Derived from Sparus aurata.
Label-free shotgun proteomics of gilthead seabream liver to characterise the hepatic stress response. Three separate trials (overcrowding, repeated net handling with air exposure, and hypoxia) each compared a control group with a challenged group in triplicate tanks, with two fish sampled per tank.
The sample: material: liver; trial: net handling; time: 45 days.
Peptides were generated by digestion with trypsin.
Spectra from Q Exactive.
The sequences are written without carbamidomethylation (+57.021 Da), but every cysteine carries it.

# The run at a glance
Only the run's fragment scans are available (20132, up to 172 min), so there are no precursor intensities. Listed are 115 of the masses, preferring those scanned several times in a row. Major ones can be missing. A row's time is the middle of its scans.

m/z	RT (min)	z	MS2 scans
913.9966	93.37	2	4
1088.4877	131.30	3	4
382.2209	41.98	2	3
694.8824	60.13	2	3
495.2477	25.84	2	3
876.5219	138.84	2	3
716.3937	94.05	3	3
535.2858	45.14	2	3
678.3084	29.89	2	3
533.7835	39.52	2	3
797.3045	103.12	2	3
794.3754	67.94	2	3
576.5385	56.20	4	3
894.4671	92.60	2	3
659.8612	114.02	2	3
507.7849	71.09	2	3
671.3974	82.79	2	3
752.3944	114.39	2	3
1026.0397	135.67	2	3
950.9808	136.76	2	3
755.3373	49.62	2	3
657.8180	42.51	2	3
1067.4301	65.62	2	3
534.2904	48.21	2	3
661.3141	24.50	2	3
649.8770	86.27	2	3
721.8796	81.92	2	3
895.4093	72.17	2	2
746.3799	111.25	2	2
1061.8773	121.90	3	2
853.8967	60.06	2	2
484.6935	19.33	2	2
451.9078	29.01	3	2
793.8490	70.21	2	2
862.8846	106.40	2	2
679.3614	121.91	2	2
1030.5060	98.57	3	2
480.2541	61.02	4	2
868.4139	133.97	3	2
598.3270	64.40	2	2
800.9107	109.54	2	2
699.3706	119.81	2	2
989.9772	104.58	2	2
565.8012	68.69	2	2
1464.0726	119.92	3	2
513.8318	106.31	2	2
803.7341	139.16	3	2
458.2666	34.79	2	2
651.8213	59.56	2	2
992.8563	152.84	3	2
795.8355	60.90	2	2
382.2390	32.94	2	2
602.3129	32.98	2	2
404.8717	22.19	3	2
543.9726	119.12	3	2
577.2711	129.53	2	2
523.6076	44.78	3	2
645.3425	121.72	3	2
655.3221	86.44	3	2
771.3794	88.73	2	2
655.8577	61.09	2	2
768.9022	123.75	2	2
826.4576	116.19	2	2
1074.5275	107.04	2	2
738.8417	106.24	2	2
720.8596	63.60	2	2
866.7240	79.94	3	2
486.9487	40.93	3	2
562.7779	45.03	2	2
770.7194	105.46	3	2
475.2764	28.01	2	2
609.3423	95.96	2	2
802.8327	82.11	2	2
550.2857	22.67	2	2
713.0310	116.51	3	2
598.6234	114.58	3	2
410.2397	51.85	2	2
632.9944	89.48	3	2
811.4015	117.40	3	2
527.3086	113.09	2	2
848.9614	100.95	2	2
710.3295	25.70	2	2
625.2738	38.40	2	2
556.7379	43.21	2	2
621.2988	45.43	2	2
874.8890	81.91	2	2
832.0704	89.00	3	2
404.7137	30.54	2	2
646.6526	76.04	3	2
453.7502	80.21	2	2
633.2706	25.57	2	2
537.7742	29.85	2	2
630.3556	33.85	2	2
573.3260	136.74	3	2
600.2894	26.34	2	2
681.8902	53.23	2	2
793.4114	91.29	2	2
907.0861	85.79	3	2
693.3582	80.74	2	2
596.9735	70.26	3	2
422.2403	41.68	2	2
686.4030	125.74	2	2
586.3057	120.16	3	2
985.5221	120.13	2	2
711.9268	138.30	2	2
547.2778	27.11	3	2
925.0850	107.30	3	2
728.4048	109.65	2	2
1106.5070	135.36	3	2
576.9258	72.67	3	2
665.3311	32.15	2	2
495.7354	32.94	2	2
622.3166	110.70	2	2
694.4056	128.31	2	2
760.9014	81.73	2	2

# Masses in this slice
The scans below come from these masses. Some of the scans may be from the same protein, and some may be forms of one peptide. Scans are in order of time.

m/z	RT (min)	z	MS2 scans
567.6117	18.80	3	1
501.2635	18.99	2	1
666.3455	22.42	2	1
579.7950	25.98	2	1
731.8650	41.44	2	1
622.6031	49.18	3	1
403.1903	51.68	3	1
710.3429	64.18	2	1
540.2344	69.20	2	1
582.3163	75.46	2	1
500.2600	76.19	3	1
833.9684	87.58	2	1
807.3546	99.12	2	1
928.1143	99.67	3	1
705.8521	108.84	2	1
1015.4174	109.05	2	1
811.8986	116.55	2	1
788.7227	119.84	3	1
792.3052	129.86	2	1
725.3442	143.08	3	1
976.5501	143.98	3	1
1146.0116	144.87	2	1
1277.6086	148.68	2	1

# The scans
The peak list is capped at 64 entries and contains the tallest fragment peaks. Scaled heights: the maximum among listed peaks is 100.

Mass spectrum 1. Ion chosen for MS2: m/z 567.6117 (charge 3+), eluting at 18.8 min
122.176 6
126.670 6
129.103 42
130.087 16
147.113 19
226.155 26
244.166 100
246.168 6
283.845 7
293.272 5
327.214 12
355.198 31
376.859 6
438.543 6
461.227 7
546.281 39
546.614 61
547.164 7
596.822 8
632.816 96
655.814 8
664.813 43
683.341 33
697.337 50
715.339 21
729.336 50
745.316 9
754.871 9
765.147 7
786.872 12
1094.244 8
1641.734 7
Peptide call: VARPM[+15.9949]QTRPCDEPK (0.90)
Matched peaks:
122.176 6 none
126.670 6 none
129.103 42 y1-H2O
130.087 16 y1-NH3
147.113 19 y1
226.155 26 y2-H2O
244.166 100 y2
246.168 6 none
283.845 7 none
293.272 5 none
327.214 12 b3
355.198 31 y3-H2O
376.859 6 none
438.543 6 none
461.227 7 none
546.281 39 p-CH4SO+++
546.614 61 p-CH4SO+++ isotope
547.164 7 none
596.822 8 none
632.816 96 none
655.814 8 b11-H2O++
664.813 43 b11++
683.341 33 none
697.337 50 none
715.339 21 none
729.336 50 b12++
745.316 9 y6
754.871 9 none
765.147 7 none
786.872 12 none
1094.244 8 none
1641.734 7 none

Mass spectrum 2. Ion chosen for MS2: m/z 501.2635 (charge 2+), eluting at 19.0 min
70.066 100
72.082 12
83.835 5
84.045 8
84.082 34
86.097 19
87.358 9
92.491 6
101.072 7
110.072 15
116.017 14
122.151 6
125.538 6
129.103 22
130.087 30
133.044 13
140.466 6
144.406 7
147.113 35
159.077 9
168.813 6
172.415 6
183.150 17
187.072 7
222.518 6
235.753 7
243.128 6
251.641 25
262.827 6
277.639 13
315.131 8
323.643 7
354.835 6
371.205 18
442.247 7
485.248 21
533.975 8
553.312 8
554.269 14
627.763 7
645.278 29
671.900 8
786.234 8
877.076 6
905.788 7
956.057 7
Peptide call: RVDNCPIK (0.50)
Matched peaks:
70.066 100 imm. P
72.082 12 imm. V
83.835 5 none
84.045 8 none
84.082 34 imm. K-NH3
86.097 19 imm. L/I
87.358 9 none
92.491 6 none
101.072 7 none
110.072 15 none
116.017 14 none
122.151 6 none
125.538 6 none
129.103 22 y1-H2O
130.087 30 y1-NH3
133.044 13 imm. C(cam)
140.466 6 none
144.406 7 none
147.113 35 y1
159.077 9 none
168.813 6 none
172.415 6 none
183.150 17 none
187.072 7 none
222.518 6 none
235.753 7 none
243.128 6 b4++
251.641 25 none
262.827 6 none
277.639 13 none
315.131 8 none
323.643 7 none
354.835 6 none
371.205 18 b3
442.247 7 none
485.248 21 b4
533.975 8 none
553.312 8 none
554.269 14 none
627.763 7 none
645.278 29 b5
671.900 8 none
786.234 8 none
877.076 6 none
905.788 7 none
956.057 7 none

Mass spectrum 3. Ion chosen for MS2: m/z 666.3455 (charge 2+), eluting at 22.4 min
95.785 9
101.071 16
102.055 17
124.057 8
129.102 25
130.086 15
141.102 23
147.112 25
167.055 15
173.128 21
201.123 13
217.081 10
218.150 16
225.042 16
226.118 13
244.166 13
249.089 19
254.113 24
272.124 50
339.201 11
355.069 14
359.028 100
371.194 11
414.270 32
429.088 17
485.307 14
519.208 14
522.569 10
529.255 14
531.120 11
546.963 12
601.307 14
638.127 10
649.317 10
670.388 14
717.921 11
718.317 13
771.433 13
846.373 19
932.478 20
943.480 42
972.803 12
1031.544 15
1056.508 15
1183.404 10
Peptide call: no reliable match

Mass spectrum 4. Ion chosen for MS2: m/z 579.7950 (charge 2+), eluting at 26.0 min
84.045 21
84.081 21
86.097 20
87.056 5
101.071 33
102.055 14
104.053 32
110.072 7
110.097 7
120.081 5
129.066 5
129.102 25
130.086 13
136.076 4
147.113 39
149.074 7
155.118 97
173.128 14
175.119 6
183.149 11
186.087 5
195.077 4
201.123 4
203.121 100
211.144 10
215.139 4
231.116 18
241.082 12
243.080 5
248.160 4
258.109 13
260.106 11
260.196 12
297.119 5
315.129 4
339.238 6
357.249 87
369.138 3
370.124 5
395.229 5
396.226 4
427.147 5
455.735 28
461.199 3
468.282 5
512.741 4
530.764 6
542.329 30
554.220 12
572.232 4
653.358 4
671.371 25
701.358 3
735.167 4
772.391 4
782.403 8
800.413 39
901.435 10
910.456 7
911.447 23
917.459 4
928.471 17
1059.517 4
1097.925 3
Peptide call: VMQEEGQPLK (0.99)
Matched peaks:
84.045 21 imm. E-H2O
84.081 21 imm. K-NH3
86.097 20 imm. L/I
87.056 5 none
101.071 33 imm. Q
102.055 14 imm. E
104.053 32 imm. M
110.072 7 none
110.097 7 none
120.081 5 none
129.066 5 none
129.102 25 y1-H2O
130.086 13 y1-NH3
136.076 4 none
147.113 39 y1
149.074 7 none
155.118 97 none
173.128 14 none
175.119 6 none
183.149 11 internal PL-CO
186.087 5 internal GQ
195.077 4 none
201.123 4 none
203.121 100 a2
211.144 10 internal PL
215.139 4 none
231.116 18 b2
241.082 12 none
243.080 5 none
248.160 4 none
258.109 13 internal QE
260.106 11 internal MQ
260.196 12 y2
297.119 5 internal EGQ-H2O
315.129 4 internal EGQ
339.238 6 y3-H2O
357.249 87 y3
369.138 3 none
370.124 5 none
395.229 5 none
396.226 4 internal GQPL
427.147 5 none
455.735 28 y8-H2O++
461.199 3 none
468.282 5 y4-NH3
512.741 4 none
530.764 6 none
542.329 30 y5
554.220 12 none
572.232 4 none
653.358 4 y6-H2O
671.371 25 y6
701.358 3 none
735.167 4 none
772.391 4 none
782.403 8 y7-H2O
800.413 39 y7
901.435 10 none
910.456 7 y8-H2O
911.447 23 y8-NH3
917.459 4 none
928.471 17 y8
1059.517 4 y9
1097.925 3 none

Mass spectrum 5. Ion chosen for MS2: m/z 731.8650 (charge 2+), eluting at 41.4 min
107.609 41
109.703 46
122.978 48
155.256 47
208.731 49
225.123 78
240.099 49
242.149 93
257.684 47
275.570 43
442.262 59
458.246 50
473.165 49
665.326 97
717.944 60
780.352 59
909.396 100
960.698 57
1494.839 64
Peptide call: LQQAIEDCSSAIK (0.90)
Matched peaks:
107.609 41 none
109.703 46 none
122.978 48 none
155.256 47 none
208.731 49 none
225.123 78 b2-NH3
240.099 49 none
242.149 93 b2
257.684 47 none
275.570 43 none
442.262 59 none
458.246 50 none
473.165 49 none
665.326 97 y6
717.944 60 none
780.352 59 y7
909.396 100 y8
960.698 57 none
1494.839 64 none

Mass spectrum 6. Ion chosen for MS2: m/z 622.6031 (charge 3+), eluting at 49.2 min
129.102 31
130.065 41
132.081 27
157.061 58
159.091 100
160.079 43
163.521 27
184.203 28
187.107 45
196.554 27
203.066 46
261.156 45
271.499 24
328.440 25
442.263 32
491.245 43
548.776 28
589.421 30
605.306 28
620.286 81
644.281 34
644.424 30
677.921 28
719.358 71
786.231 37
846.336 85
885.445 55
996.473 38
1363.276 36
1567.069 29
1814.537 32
Peptide call: SDFSHSGQWDVETENK (0.90)
Matched peaks:
129.102 31 y1-H2O
130.065 41 none
132.081 27 none
157.061 58 none
159.091 100 imm. W
160.079 43 none
163.521 27 none
184.203 28 none
187.107 45 none
196.554 27 none
203.066 46 b2
261.156 45 y2
271.499 24 none
328.440 25 none
442.263 32 none
491.245 43 y4
548.776 28 none
589.421 30 none
605.306 28 none
620.286 81 y5
644.281 34 none
644.424 30 none
677.921 28 none
719.358 71 y6
786.231 37 none
846.336 85 b8
885.445 55 none
996.473 38 none
1363.276 36 none
1567.069 29 none
1814.537 32 none

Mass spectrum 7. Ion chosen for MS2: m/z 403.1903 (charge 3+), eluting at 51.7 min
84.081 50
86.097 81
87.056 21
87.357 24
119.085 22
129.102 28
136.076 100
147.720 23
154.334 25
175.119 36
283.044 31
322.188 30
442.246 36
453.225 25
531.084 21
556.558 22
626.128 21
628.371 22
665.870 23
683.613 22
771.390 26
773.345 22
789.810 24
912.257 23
Peptide call: KYADYNMFR (0.90)
Matched peaks:
84.081 50 imm. K-NH3
86.097 81 none
87.056 21 imm. N
87.357 24 none
119.085 22 none
129.102 28 none
136.076 100 imm. Y
147.720 23 none
154.334 25 none
175.119 36 y1
283.044 31 none
322.188 30 y2
442.246 36 none
453.225 25 y3
531.084 21 none
556.558 22 none
626.128 21 none
628.371 22 none
665.870 23 none
683.613 22 none
771.390 26 none
773.345 22 none
789.810 24 none
912.257 23 none

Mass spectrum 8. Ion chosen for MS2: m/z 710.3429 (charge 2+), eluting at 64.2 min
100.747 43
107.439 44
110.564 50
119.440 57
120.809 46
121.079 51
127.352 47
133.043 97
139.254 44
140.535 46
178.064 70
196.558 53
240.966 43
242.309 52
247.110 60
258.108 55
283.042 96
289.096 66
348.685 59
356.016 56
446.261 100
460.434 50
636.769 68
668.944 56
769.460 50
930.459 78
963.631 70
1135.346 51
Peptide call: CQQEIDTVLEGK (0.60)
Matched peaks:
100.747 43 none
107.439 44 none
110.564 50 none
119.440 57 none
120.809 46 none
121.079 51 none
127.352 47 none
133.043 97 a1
139.254 44 none
140.535 46 none
178.064 70 none
196.558 53 none
240.966 43 none
242.309 52 none
247.110 60 none
258.108 55 none
283.042 96 none
289.096 66 b2
348.685 59 none
356.016 56 none
446.261 100 y4
460.434 50 none
636.769 68 none
668.944 56 none
769.460 50 none
930.459 78 none
963.631 70 none
1135.346 51 none

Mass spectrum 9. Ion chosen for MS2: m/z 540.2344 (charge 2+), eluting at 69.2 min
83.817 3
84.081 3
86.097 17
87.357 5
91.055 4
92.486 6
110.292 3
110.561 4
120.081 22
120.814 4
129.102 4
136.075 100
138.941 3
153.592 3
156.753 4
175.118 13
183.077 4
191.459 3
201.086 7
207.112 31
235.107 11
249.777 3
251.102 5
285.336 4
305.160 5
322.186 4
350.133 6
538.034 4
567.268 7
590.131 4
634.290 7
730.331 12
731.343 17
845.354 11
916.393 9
Peptide call: YADYNMFR (0.99)
Matched peaks:
83.817 3 none
84.081 3 none
86.097 17 none
87.357 5 none
91.055 4 none
92.486 6 none
110.292 3 none
110.561 4 none
120.081 22 imm. F
120.814 4 none
129.102 4 none
136.075 100 imm. Y
138.941 3 none
153.592 3 none
156.753 4 none
175.118 13 y1
183.077 4 none
191.459 3 none
201.086 7 none
207.112 31 a2
235.107 11 b2
249.777 3 none
251.102 5 none
285.336 4 none
305.160 5 y2-NH3
322.186 4 y2
350.133 6 b3
538.034 4 none
567.268 7 y4
590.131 4 none
634.290 7 none
730.331 12 y5
731.343 17 none
845.354 11 y6
916.393 9 y7

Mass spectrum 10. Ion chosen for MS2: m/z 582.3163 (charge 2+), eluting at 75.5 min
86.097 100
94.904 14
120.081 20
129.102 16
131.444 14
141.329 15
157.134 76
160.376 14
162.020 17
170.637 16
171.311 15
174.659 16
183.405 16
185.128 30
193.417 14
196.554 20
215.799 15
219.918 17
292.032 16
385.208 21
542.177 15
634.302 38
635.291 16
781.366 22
Peptide call: unknown

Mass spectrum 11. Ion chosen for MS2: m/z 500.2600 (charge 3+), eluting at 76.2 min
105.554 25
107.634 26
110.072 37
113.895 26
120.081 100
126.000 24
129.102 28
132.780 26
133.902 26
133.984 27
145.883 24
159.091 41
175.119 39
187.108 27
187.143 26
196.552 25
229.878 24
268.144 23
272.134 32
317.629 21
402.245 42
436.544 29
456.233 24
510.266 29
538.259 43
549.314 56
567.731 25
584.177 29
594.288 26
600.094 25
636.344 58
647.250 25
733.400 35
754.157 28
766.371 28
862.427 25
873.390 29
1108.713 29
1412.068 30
Peptide call: TADHLIDPSFINR (0.99)
Matched peaks:
105.554 25 none
107.634 26 none
110.072 37 imm. H
113.895 26 none
120.081 100 imm. F
126.000 24 none
129.102 28 none
132.780 26 none
133.902 26 none
133.984 27 none
145.883 24 none
159.091 41 none
175.119 39 y1
187.108 27 none
187.143 26 none
196.552 25 none
229.878 24 none
268.144 23 none
272.134 32 y2-NH3
317.629 21 none
402.245 42 y3
436.544 29 none
456.233 24 none
510.266 29 a5
538.259 43 b5
549.314 56 y4
567.731 25 none
584.177 29 none
594.288 26 none
600.094 25 none
636.344 58 y5
647.250 25 none
733.400 35 y6
754.157 28 none
766.371 28 b7
862.427 25 none
873.390 29 none
1108.713 29 none
1412.068 30 none

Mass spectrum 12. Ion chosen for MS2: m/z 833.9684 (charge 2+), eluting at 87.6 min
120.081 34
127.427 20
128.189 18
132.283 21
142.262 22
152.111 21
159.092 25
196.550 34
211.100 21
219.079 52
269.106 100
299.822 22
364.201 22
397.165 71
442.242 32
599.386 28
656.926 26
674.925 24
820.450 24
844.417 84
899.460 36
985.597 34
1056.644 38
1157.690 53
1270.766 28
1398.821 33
Peptide call: MHQLTATATIPTILR (0.90)
Matched peaks:
120.081 34 none
127.427 20 none
128.189 18 none
132.283 21 none
142.262 22 none
152.111 21 none
159.092 25 none
196.550 34 none
211.100 21 none
219.079 52 none
269.106 100 b2
299.822 22 none
364.201 22 none
397.165 71 b3
442.242 32 none
599.386 28 y5
656.926 26 none
674.925 24 none
820.450 24 none
844.417 84 none
899.460 36 none
985.597 34 y9
1056.644 38 y10
1157.690 53 y11
1270.766 28 y12
1398.821 33 y13

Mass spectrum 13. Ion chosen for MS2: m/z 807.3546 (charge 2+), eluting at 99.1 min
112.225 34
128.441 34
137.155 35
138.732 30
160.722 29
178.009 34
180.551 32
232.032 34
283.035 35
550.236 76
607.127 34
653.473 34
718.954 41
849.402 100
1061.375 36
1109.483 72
Peptide call: SSSSGVMEWIGSACR (0.60)
Matched peaks:
112.225 34 none
128.441 34 none
137.155 35 none
138.732 30 none
160.722 29 none
178.009 34 none
180.551 32 none
232.032 34 none
283.035 35 none
550.236 76 y5
607.127 34 none
653.473 34 none
718.954 41 none
849.402 100 y7
1061.375 36 none
1109.483 72 y9

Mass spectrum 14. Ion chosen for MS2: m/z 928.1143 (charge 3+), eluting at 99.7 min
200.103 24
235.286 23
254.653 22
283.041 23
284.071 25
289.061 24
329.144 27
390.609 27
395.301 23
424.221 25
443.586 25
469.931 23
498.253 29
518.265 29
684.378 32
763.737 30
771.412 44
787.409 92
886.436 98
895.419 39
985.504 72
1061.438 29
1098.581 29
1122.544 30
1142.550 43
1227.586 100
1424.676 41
Peptide call: AQEIAQQNHMPCIYLVDSGGANLPR (0.90)
Matched peaks:
200.103 24 b2
235.286 23 none
254.653 22 none
283.041 23 none
284.071 25 none
289.061 24 none
329.144 27 b3
390.609 27 none
395.301 23 none
424.221 25 b4-H2O
443.586 25 none
469.931 23 none
498.253 29 none
518.265 29 none
684.378 32 y7
763.737 30 none
771.412 44 y8
787.409 92 none
886.436 98 y9
895.419 39 none
985.504 72 y10
1061.438 29 none
1098.581 29 y11
1122.544 30 none
1142.550 43 none
1227.586 100 none
1424.676 41 none

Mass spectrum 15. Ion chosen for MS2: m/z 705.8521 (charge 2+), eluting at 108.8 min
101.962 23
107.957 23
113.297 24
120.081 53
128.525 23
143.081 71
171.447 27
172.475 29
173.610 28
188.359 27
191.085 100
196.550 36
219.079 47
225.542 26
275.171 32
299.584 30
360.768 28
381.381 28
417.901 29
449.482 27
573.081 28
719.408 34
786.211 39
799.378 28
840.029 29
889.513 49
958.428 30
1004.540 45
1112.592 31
Peptide call: SMSTDGLMTLVGAK (0.90)
Matched peaks:
101.962 23 none
107.957 23 none
113.297 24 none
120.081 53 none
128.525 23 none
143.081 71 none
171.447 27 none
172.475 29 none
173.610 28 none
188.359 27 none
191.085 100 a2
196.550 36 none
219.079 47 b2
225.542 26 none
275.171 32 y3
299.584 30 none
360.768 28 none
381.381 28 none
417.901 29 none
449.482 27 none
573.081 28 none
719.408 34 y7
786.211 39 none
799.378 28 none
840.029 29 none
889.513 49 y9
958.428 30 none
1004.540 45 y10
1112.592 31 none

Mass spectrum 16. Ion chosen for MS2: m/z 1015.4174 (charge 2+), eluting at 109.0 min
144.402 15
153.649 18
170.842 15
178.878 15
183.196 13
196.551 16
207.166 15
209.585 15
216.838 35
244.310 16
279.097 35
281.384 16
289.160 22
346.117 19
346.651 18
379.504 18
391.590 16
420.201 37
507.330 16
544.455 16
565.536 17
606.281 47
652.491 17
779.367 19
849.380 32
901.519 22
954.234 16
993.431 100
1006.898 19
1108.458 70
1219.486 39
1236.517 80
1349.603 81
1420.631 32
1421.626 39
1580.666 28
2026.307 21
Peptide call: YDGNCALQDGSGWWMNR (0.99)
Matched peaks:
144.402 15 none
153.649 18 none
170.842 15 none
178.878 15 none
183.196 13 none
196.551 16 none
207.166 15 none
209.585 15 none
216.838 35 none
244.310 16 none
279.097 35 b2
281.384 16 none
289.160 22 y2
346.117 19 internal NCA
346.651 18 none
379.504 18 none
391.590 16 none
420.201 37 y3
507.330 16 none
544.455 16 none
565.536 17 none
606.281 47 y4
652.491 17 none
779.367 19 none
849.380 32 y6
901.519 22 none
954.234 16 none
993.431 100 y8
1006.898 19 p-NH3++
1108.458 70 y9
1219.486 39 y10-NH3
1236.517 80 y10
1349.603 81 y11
1420.631 32 y12
1421.626 39 y12 isotope
1580.666 28 y13
2026.307 21 none

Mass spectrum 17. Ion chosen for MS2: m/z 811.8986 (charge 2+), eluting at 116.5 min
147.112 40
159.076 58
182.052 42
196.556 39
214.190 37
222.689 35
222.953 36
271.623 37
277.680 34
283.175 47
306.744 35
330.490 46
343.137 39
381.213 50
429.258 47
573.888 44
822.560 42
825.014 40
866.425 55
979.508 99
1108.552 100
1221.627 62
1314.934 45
Peptide call: DAGGTLELEDLQSFK (0.90)
Matched peaks:
147.112 40 y1
159.076 58 a2
182.052 42 none
196.556 39 none
214.190 37 none
222.689 35 none
222.953 36 none
271.623 37 none
277.680 34 none
283.175 47 none
306.744 35 none
330.490 46 none
343.137 39 none
381.213 50 y3
429.258 47 none
573.888 44 none
822.560 42 none
825.014 40 none
866.425 55 y7
979.508 99 y8
1108.552 100 y9
1221.627 62 y10
1314.934 45 none

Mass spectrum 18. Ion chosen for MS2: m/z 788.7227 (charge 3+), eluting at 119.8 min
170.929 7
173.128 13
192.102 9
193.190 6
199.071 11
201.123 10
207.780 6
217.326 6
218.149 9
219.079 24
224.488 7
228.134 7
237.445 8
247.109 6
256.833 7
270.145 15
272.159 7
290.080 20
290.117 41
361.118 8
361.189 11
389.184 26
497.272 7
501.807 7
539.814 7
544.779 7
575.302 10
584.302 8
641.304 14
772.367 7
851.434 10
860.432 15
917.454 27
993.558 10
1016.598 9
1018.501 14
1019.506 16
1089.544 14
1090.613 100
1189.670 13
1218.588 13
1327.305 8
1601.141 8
Peptide call: ISSINSISALCEATGADVEEVAK (0.90)
Matched peaks:
170.929 7 none
173.128 13 a2
192.102 9 none
193.190 6 none
199.071 11 none
201.123 10 b2
207.780 6 none
217.326 6 none
218.149 9 y2
219.079 24 none
224.488 7 none
228.134 7 none
237.445 8 none
247.109 6 none
256.833 7 none
270.145 15 b3-H2O
272.159 7 internal ISA
290.080 20 none
290.117 41 none
361.118 8 internal CEA
361.189 11 none
389.184 26 none
497.272 7 b5-H2O
501.807 7 none
539.814 7 none
544.779 7 none
575.302 10 y5
584.302 8 b6-H2O
641.304 14 none
772.367 7 y7-NH3
851.434 10 none
860.432 15 y8
917.454 27 y9
993.558 10 none
1016.598 9 none
1018.501 14 y10
1019.506 16 y10 isotope
1089.544 14 y11
1090.613 100 none
1189.670 13 none
1218.588 13 y12
1327.305 8 none
1601.141 8 none
Another precursor seems to contribute: SMAVVPPISLSTTFK (2+), giving b2 219.079, b3 290.117, b4 389.184, y9 993.558, y10 1090.613

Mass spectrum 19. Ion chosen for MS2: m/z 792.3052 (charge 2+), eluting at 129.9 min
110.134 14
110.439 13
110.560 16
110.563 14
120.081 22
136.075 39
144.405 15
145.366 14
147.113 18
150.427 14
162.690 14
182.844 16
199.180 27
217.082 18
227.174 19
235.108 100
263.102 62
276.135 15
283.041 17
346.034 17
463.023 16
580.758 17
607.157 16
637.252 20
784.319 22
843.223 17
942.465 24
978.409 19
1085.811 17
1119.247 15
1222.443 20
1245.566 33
Peptide call: DFVDCYFDEMDK (0.90)
Matched peaks:
110.134 14 none
110.439 13 none
110.560 16 none
110.563 14 none
120.081 22 imm. F
136.075 39 imm. Y
144.405 15 none
145.366 14 none
147.113 18 y1
150.427 14 none
162.690 14 none
182.844 16 none
199.180 27 none
217.082 18 none
227.174 19 none
235.108 100 a2
263.102 62 b2
276.135 15 none
283.041 17 none
346.034 17 none
463.023 16 none
580.758 17 none
607.157 16 none
637.252 20 y5
784.319 22 y6
843.223 17 none
942.465 24 none
978.409 19 none
1085.811 17 none
1119.247 15 none
1222.443 20 y9
1245.566 33 none

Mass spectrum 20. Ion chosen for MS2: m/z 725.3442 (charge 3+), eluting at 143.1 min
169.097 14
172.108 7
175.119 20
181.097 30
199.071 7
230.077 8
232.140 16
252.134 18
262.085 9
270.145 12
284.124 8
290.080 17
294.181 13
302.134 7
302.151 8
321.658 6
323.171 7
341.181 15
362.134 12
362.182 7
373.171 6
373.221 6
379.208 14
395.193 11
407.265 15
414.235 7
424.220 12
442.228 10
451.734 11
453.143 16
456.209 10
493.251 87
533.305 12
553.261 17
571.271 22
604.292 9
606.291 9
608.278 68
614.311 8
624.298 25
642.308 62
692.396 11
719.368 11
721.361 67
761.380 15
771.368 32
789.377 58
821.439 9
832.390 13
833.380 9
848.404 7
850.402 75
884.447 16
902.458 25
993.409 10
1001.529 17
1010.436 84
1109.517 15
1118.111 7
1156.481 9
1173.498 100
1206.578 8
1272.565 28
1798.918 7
Peptide call: PATATEAFLVYCEIDNFGR (0.99)
Matched peaks:
169.097 14 b2
172.108 7 none
175.119 20 y1
181.097 30 none
199.071 7 none
230.077 8 internal DN
232.140 16 y2
252.134 18 b3-H2O
262.085 9 internal CE-CO
270.145 12 b3
284.124 8 internal ATE-H2O
290.080 17 internal CE
294.181 13 none
302.134 7 internal ATE
302.151 8 none
321.658 6 none
323.171 7 b4-H2O
341.181 15 b4
362.134 12 none
362.182 7 y3-NH3
373.171 6 internal ATEA
373.221 6 none
379.208 14 y3
395.193 11 none
407.265 15 none
414.235 7 a5
424.220 12 b5-H2O
442.228 10 b5
451.734 11 none
453.143 16 internal YCE
456.209 10 none
493.251 87 y4
533.305 12 none
553.261 17 b6-H2O
571.271 22 b6
604.292 9 none
606.291 9 none
608.278 68 y5
614.311 8 a7
624.298 25 b7-H2O
642.308 62 b7
692.396 11 none
719.368 11 none
721.361 67 y6
761.380 15 a8
771.368 32 b8-H2O
789.377 58 b8
821.439 9 none
832.390 13 y7-H2O
833.380 9 y7-NH3
848.404 7 none
850.402 75 y7
884.447 16 b9-H2O
902.458 25 b9
993.409 10 y8-NH3
1001.529 17 b10
1010.436 84 y8
1109.517 15 none
1118.111 7 none
1156.481 9 y9-NH3
1173.498 100 y9
1206.578 8 none
1272.565 28 y10
1798.918 7 none

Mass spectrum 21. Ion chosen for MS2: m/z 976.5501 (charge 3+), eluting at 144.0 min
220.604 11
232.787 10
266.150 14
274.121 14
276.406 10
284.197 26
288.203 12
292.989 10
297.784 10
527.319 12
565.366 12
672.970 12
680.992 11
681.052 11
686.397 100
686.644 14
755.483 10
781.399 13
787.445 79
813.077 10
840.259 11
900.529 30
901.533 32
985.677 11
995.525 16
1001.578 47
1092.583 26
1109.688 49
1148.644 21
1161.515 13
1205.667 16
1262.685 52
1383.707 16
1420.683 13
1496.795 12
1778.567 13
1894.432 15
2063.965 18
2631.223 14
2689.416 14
Peptide call: AVLVSLKPSTLPSVCLGGFTITPPAVFR (0.90)
Matched peaks:
220.604 11 none
232.787 10 none
266.150 14 internal PPA
274.121 14 internal CL
276.406 10 none
284.197 26 b3
288.203 12 none
292.989 10 none
297.784 10 none
527.319 12 none
565.366 12 b6-H2O
672.970 12 none
680.992 11 none
681.052 11 none
686.397 100 y6
686.644 14 none
755.483 10 none
781.399 13 none
787.445 79 y7
813.077 10 none
840.259 11 none
900.529 30 y8
901.533 32 y8 isotope
985.677 11 none
995.525 16 none
1001.578 47 y9
1092.583 26 none
1109.688 49 b11
1148.644 21 y10
1161.515 13 none
1205.667 16 y11
1262.685 52 y12
1383.707 16 none
1420.683 13 none
1496.795 12 none
1778.567 13 none
1894.432 15 none
2063.965 18 none
2631.223 14 none
2689.416 14 none

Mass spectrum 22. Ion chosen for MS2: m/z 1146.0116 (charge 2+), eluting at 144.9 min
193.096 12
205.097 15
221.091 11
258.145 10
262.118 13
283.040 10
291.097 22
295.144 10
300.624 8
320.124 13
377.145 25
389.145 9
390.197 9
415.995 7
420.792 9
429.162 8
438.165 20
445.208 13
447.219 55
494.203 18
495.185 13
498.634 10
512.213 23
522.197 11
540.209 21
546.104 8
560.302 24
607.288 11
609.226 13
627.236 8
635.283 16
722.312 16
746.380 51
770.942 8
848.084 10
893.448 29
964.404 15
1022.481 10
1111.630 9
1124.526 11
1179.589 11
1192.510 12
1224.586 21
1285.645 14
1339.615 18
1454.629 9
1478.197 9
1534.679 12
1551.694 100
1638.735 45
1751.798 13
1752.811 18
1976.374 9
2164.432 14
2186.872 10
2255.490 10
Peptide call: N[+0.9840]GFGYLSPDDTTEFWLGNEK (0.98)
Matched peaks:
193.096 12 internal GY-CO
205.097 15 internal GF
221.091 11 internal GY
258.145 10 y2-H2O
262.118 13 internal GFG
283.040 10 none
291.097 22 none
295.144 10 none
300.624 8 none
320.124 13 b3
377.145 25 b4
389.145 9 none
390.197 9 y3
415.995 7 none
420.792 9 none
429.162 8 internal PDDT
438.165 20 none
445.208 13 none
447.219 55 y4
494.203 18 none
495.185 13 none
498.634 10 none
512.213 23 a5
522.197 11 b5-H2O
540.209 21 b5
546.104 8 none
560.302 24 y5
607.288 11 none
609.226 13 none
627.236 8 none
635.283 16 b6-H2O
722.312 16 b7-H2O
746.380 51 y6
770.942 8 none
848.084 10 none
893.448 29 y7
964.404 15 none
1022.481 10 y8
1111.630 9 none
1124.526 11 none
1179.589 11 none
1192.510 12 none
1224.586 21 y10
1285.645 14 none
1339.615 18 y11
1454.629 9 y12
1478.197 9 none
1534.679 12 y13-NH3
1551.694 100 y13
1638.735 45 y14
1751.798 13 y15
1752.811 18 y15 isotope
1976.374 9 none
2164.432 14 none
2186.872 10 none
2255.490 10 none

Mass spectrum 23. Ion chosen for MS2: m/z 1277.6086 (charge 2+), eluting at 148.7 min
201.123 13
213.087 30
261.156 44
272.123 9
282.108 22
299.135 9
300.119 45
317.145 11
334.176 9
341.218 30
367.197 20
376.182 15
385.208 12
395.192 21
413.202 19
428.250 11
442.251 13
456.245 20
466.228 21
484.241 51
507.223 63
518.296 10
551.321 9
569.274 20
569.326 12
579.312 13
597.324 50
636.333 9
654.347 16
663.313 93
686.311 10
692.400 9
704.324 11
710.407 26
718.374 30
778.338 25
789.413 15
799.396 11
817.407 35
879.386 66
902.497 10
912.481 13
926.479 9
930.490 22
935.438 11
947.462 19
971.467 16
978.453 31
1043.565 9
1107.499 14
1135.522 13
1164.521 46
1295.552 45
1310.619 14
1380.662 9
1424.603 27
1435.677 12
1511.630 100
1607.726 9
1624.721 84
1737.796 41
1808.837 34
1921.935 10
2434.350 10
Peptide call: YGLPDSLAILSEMGEVTDGVMDNK (0.99)
Matched peaks:
201.123 13 internal SL
213.087 30 internal PD
261.156 44 y2
272.123 9 internal DGV
282.108 22 internal PDS-H2O
299.135 9 none
300.119 45 internal PDS
317.145 11 none
334.176 9 b3
341.218 30 none
367.197 20 none
376.182 15 y3
385.208 12 none
395.192 21 none
413.202 19 internal LPDS
428.250 11 none
442.251 13 none
456.245 20 none
466.228 21 none
484.241 51 internal PDSLA
507.223 63 y4
518.296 10 none
551.321 9 none
569.274 20 none
569.326 12 none
579.312 13 none
597.324 50 internal PDSLAI
636.333 9 none
654.347 16 none
663.313 93 y6
686.311 10 none
692.400 9 none
704.324 11 none
710.407 26 none
718.374 30 none
778.338 25 y7
789.413 15 a8
799.396 11 b8-H2O
817.407 35 b8
879.386 66 y8
902.497 10 a9
912.481 13 b9-H2O
926.479 9 none
930.490 22 b9
935.438 11 none
947.462 19 none
971.467 16 none
978.453 31 y9
1043.565 9 none
1107.499 14 y10
1135.522 13 none
1164.521 46 y11
1295.552 45 y12
1310.619 14 none
1380.662 9 none
1424.603 27 y13
1435.677 12 none
1511.630 100 y14
1607.726 9 none
1624.721 84 y15
1737.796 41 y16
1808.837 34 y17
1921.935 10 y18
2434.350 10 none

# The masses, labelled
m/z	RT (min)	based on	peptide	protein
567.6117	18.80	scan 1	VARPM[+15.9949]QTRPCDEPK	a variant or close relative of Flavin-containing monooxygenase (A0A671V0K1)
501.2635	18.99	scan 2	RVDNCPIK (only a guess)	FKBP2, if the peptide is right
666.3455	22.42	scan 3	unknown	-
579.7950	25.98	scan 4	VMQEEGQPLK	CCDC47
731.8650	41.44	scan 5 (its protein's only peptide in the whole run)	LQQAIEDCSSAIK	DnaJ homolog subfamily C member 7 (A0A671Y4G8) (rests on one peptide)
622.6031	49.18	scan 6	SDFSHSGQWDVETENK	Flavin-containing monooxygenase (A0A671V0K1)
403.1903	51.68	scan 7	KYADYNMFR	FGG
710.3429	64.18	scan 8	CQQEIDTVLEGK (uncertain)	Cytochrome P450 2F2-like (A0A671VJE1), if the peptide is right
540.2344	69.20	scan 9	YADYNMFR	FGG
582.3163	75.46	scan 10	unknown	-
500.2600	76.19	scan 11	TADHLIDPSFINR	ggt5b
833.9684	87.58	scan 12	MHQLTATATIPTILR	FGG
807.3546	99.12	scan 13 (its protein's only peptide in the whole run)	SSSSGVMEWIGSACR (uncertain)	tomm6, if the peptide is right (rests on one peptide)
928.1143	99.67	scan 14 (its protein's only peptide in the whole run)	AQEIAQQNHMPCIYLVDSGGANLPR	MCCC2 (rests on one peptide)
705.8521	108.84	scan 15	SMSTDGLMTLVGAK	Citrate synthase (A0A0B4KJH3)
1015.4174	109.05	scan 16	YDGNCALQDGSGWWMNR	FGG
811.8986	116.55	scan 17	DAGGTLELEDLQSFK	ggt5b
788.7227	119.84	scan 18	ISSINSISALCEATGADVEEVAK	UGDH
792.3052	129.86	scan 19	DFVDCYFDEMDK	Cytochrome P450 2F2-like (A0A671VJE1)
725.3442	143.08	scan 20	PATATEAFLVYCEIDNFGR	FGG
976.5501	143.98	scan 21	AVLVSLKPSTLPSVCLGGFTITPPAVFR	npm1a
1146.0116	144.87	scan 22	N[+0.9840]GFGYLSPDDTTEFWLGNEK	FGG
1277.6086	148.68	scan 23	YGLPDSLAILSEMGEVTDGVMDNK	CCDC47

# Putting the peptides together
- Scans 1 and 6: 2 peptides of Flavin-containing monooxygenase (LOC115592073, A0A671V0K1) or of its close relatives.
- Scans 4 and 23: 2 peptides of PAT complex subunit CCDC47 (CCDC47, A0A671YGT6). These scans cover residues 304-327 and 353-362 of its 494 residues.
- Scans 7, 9, 12, 16, 20 and 22: 6 peptides of Fibrinogen gamma chain (FGG, A0A671YIN0). These scans cover residues 193-211, 235-269, 280-288 and 344-360 of its 433 residues.
- Scans 11 and 17: 2 peptides of Glutathione hydrolase (ggt5b, A0A671WTL3). These scans cover residues 250-264 and 345-357 of its 559 residues.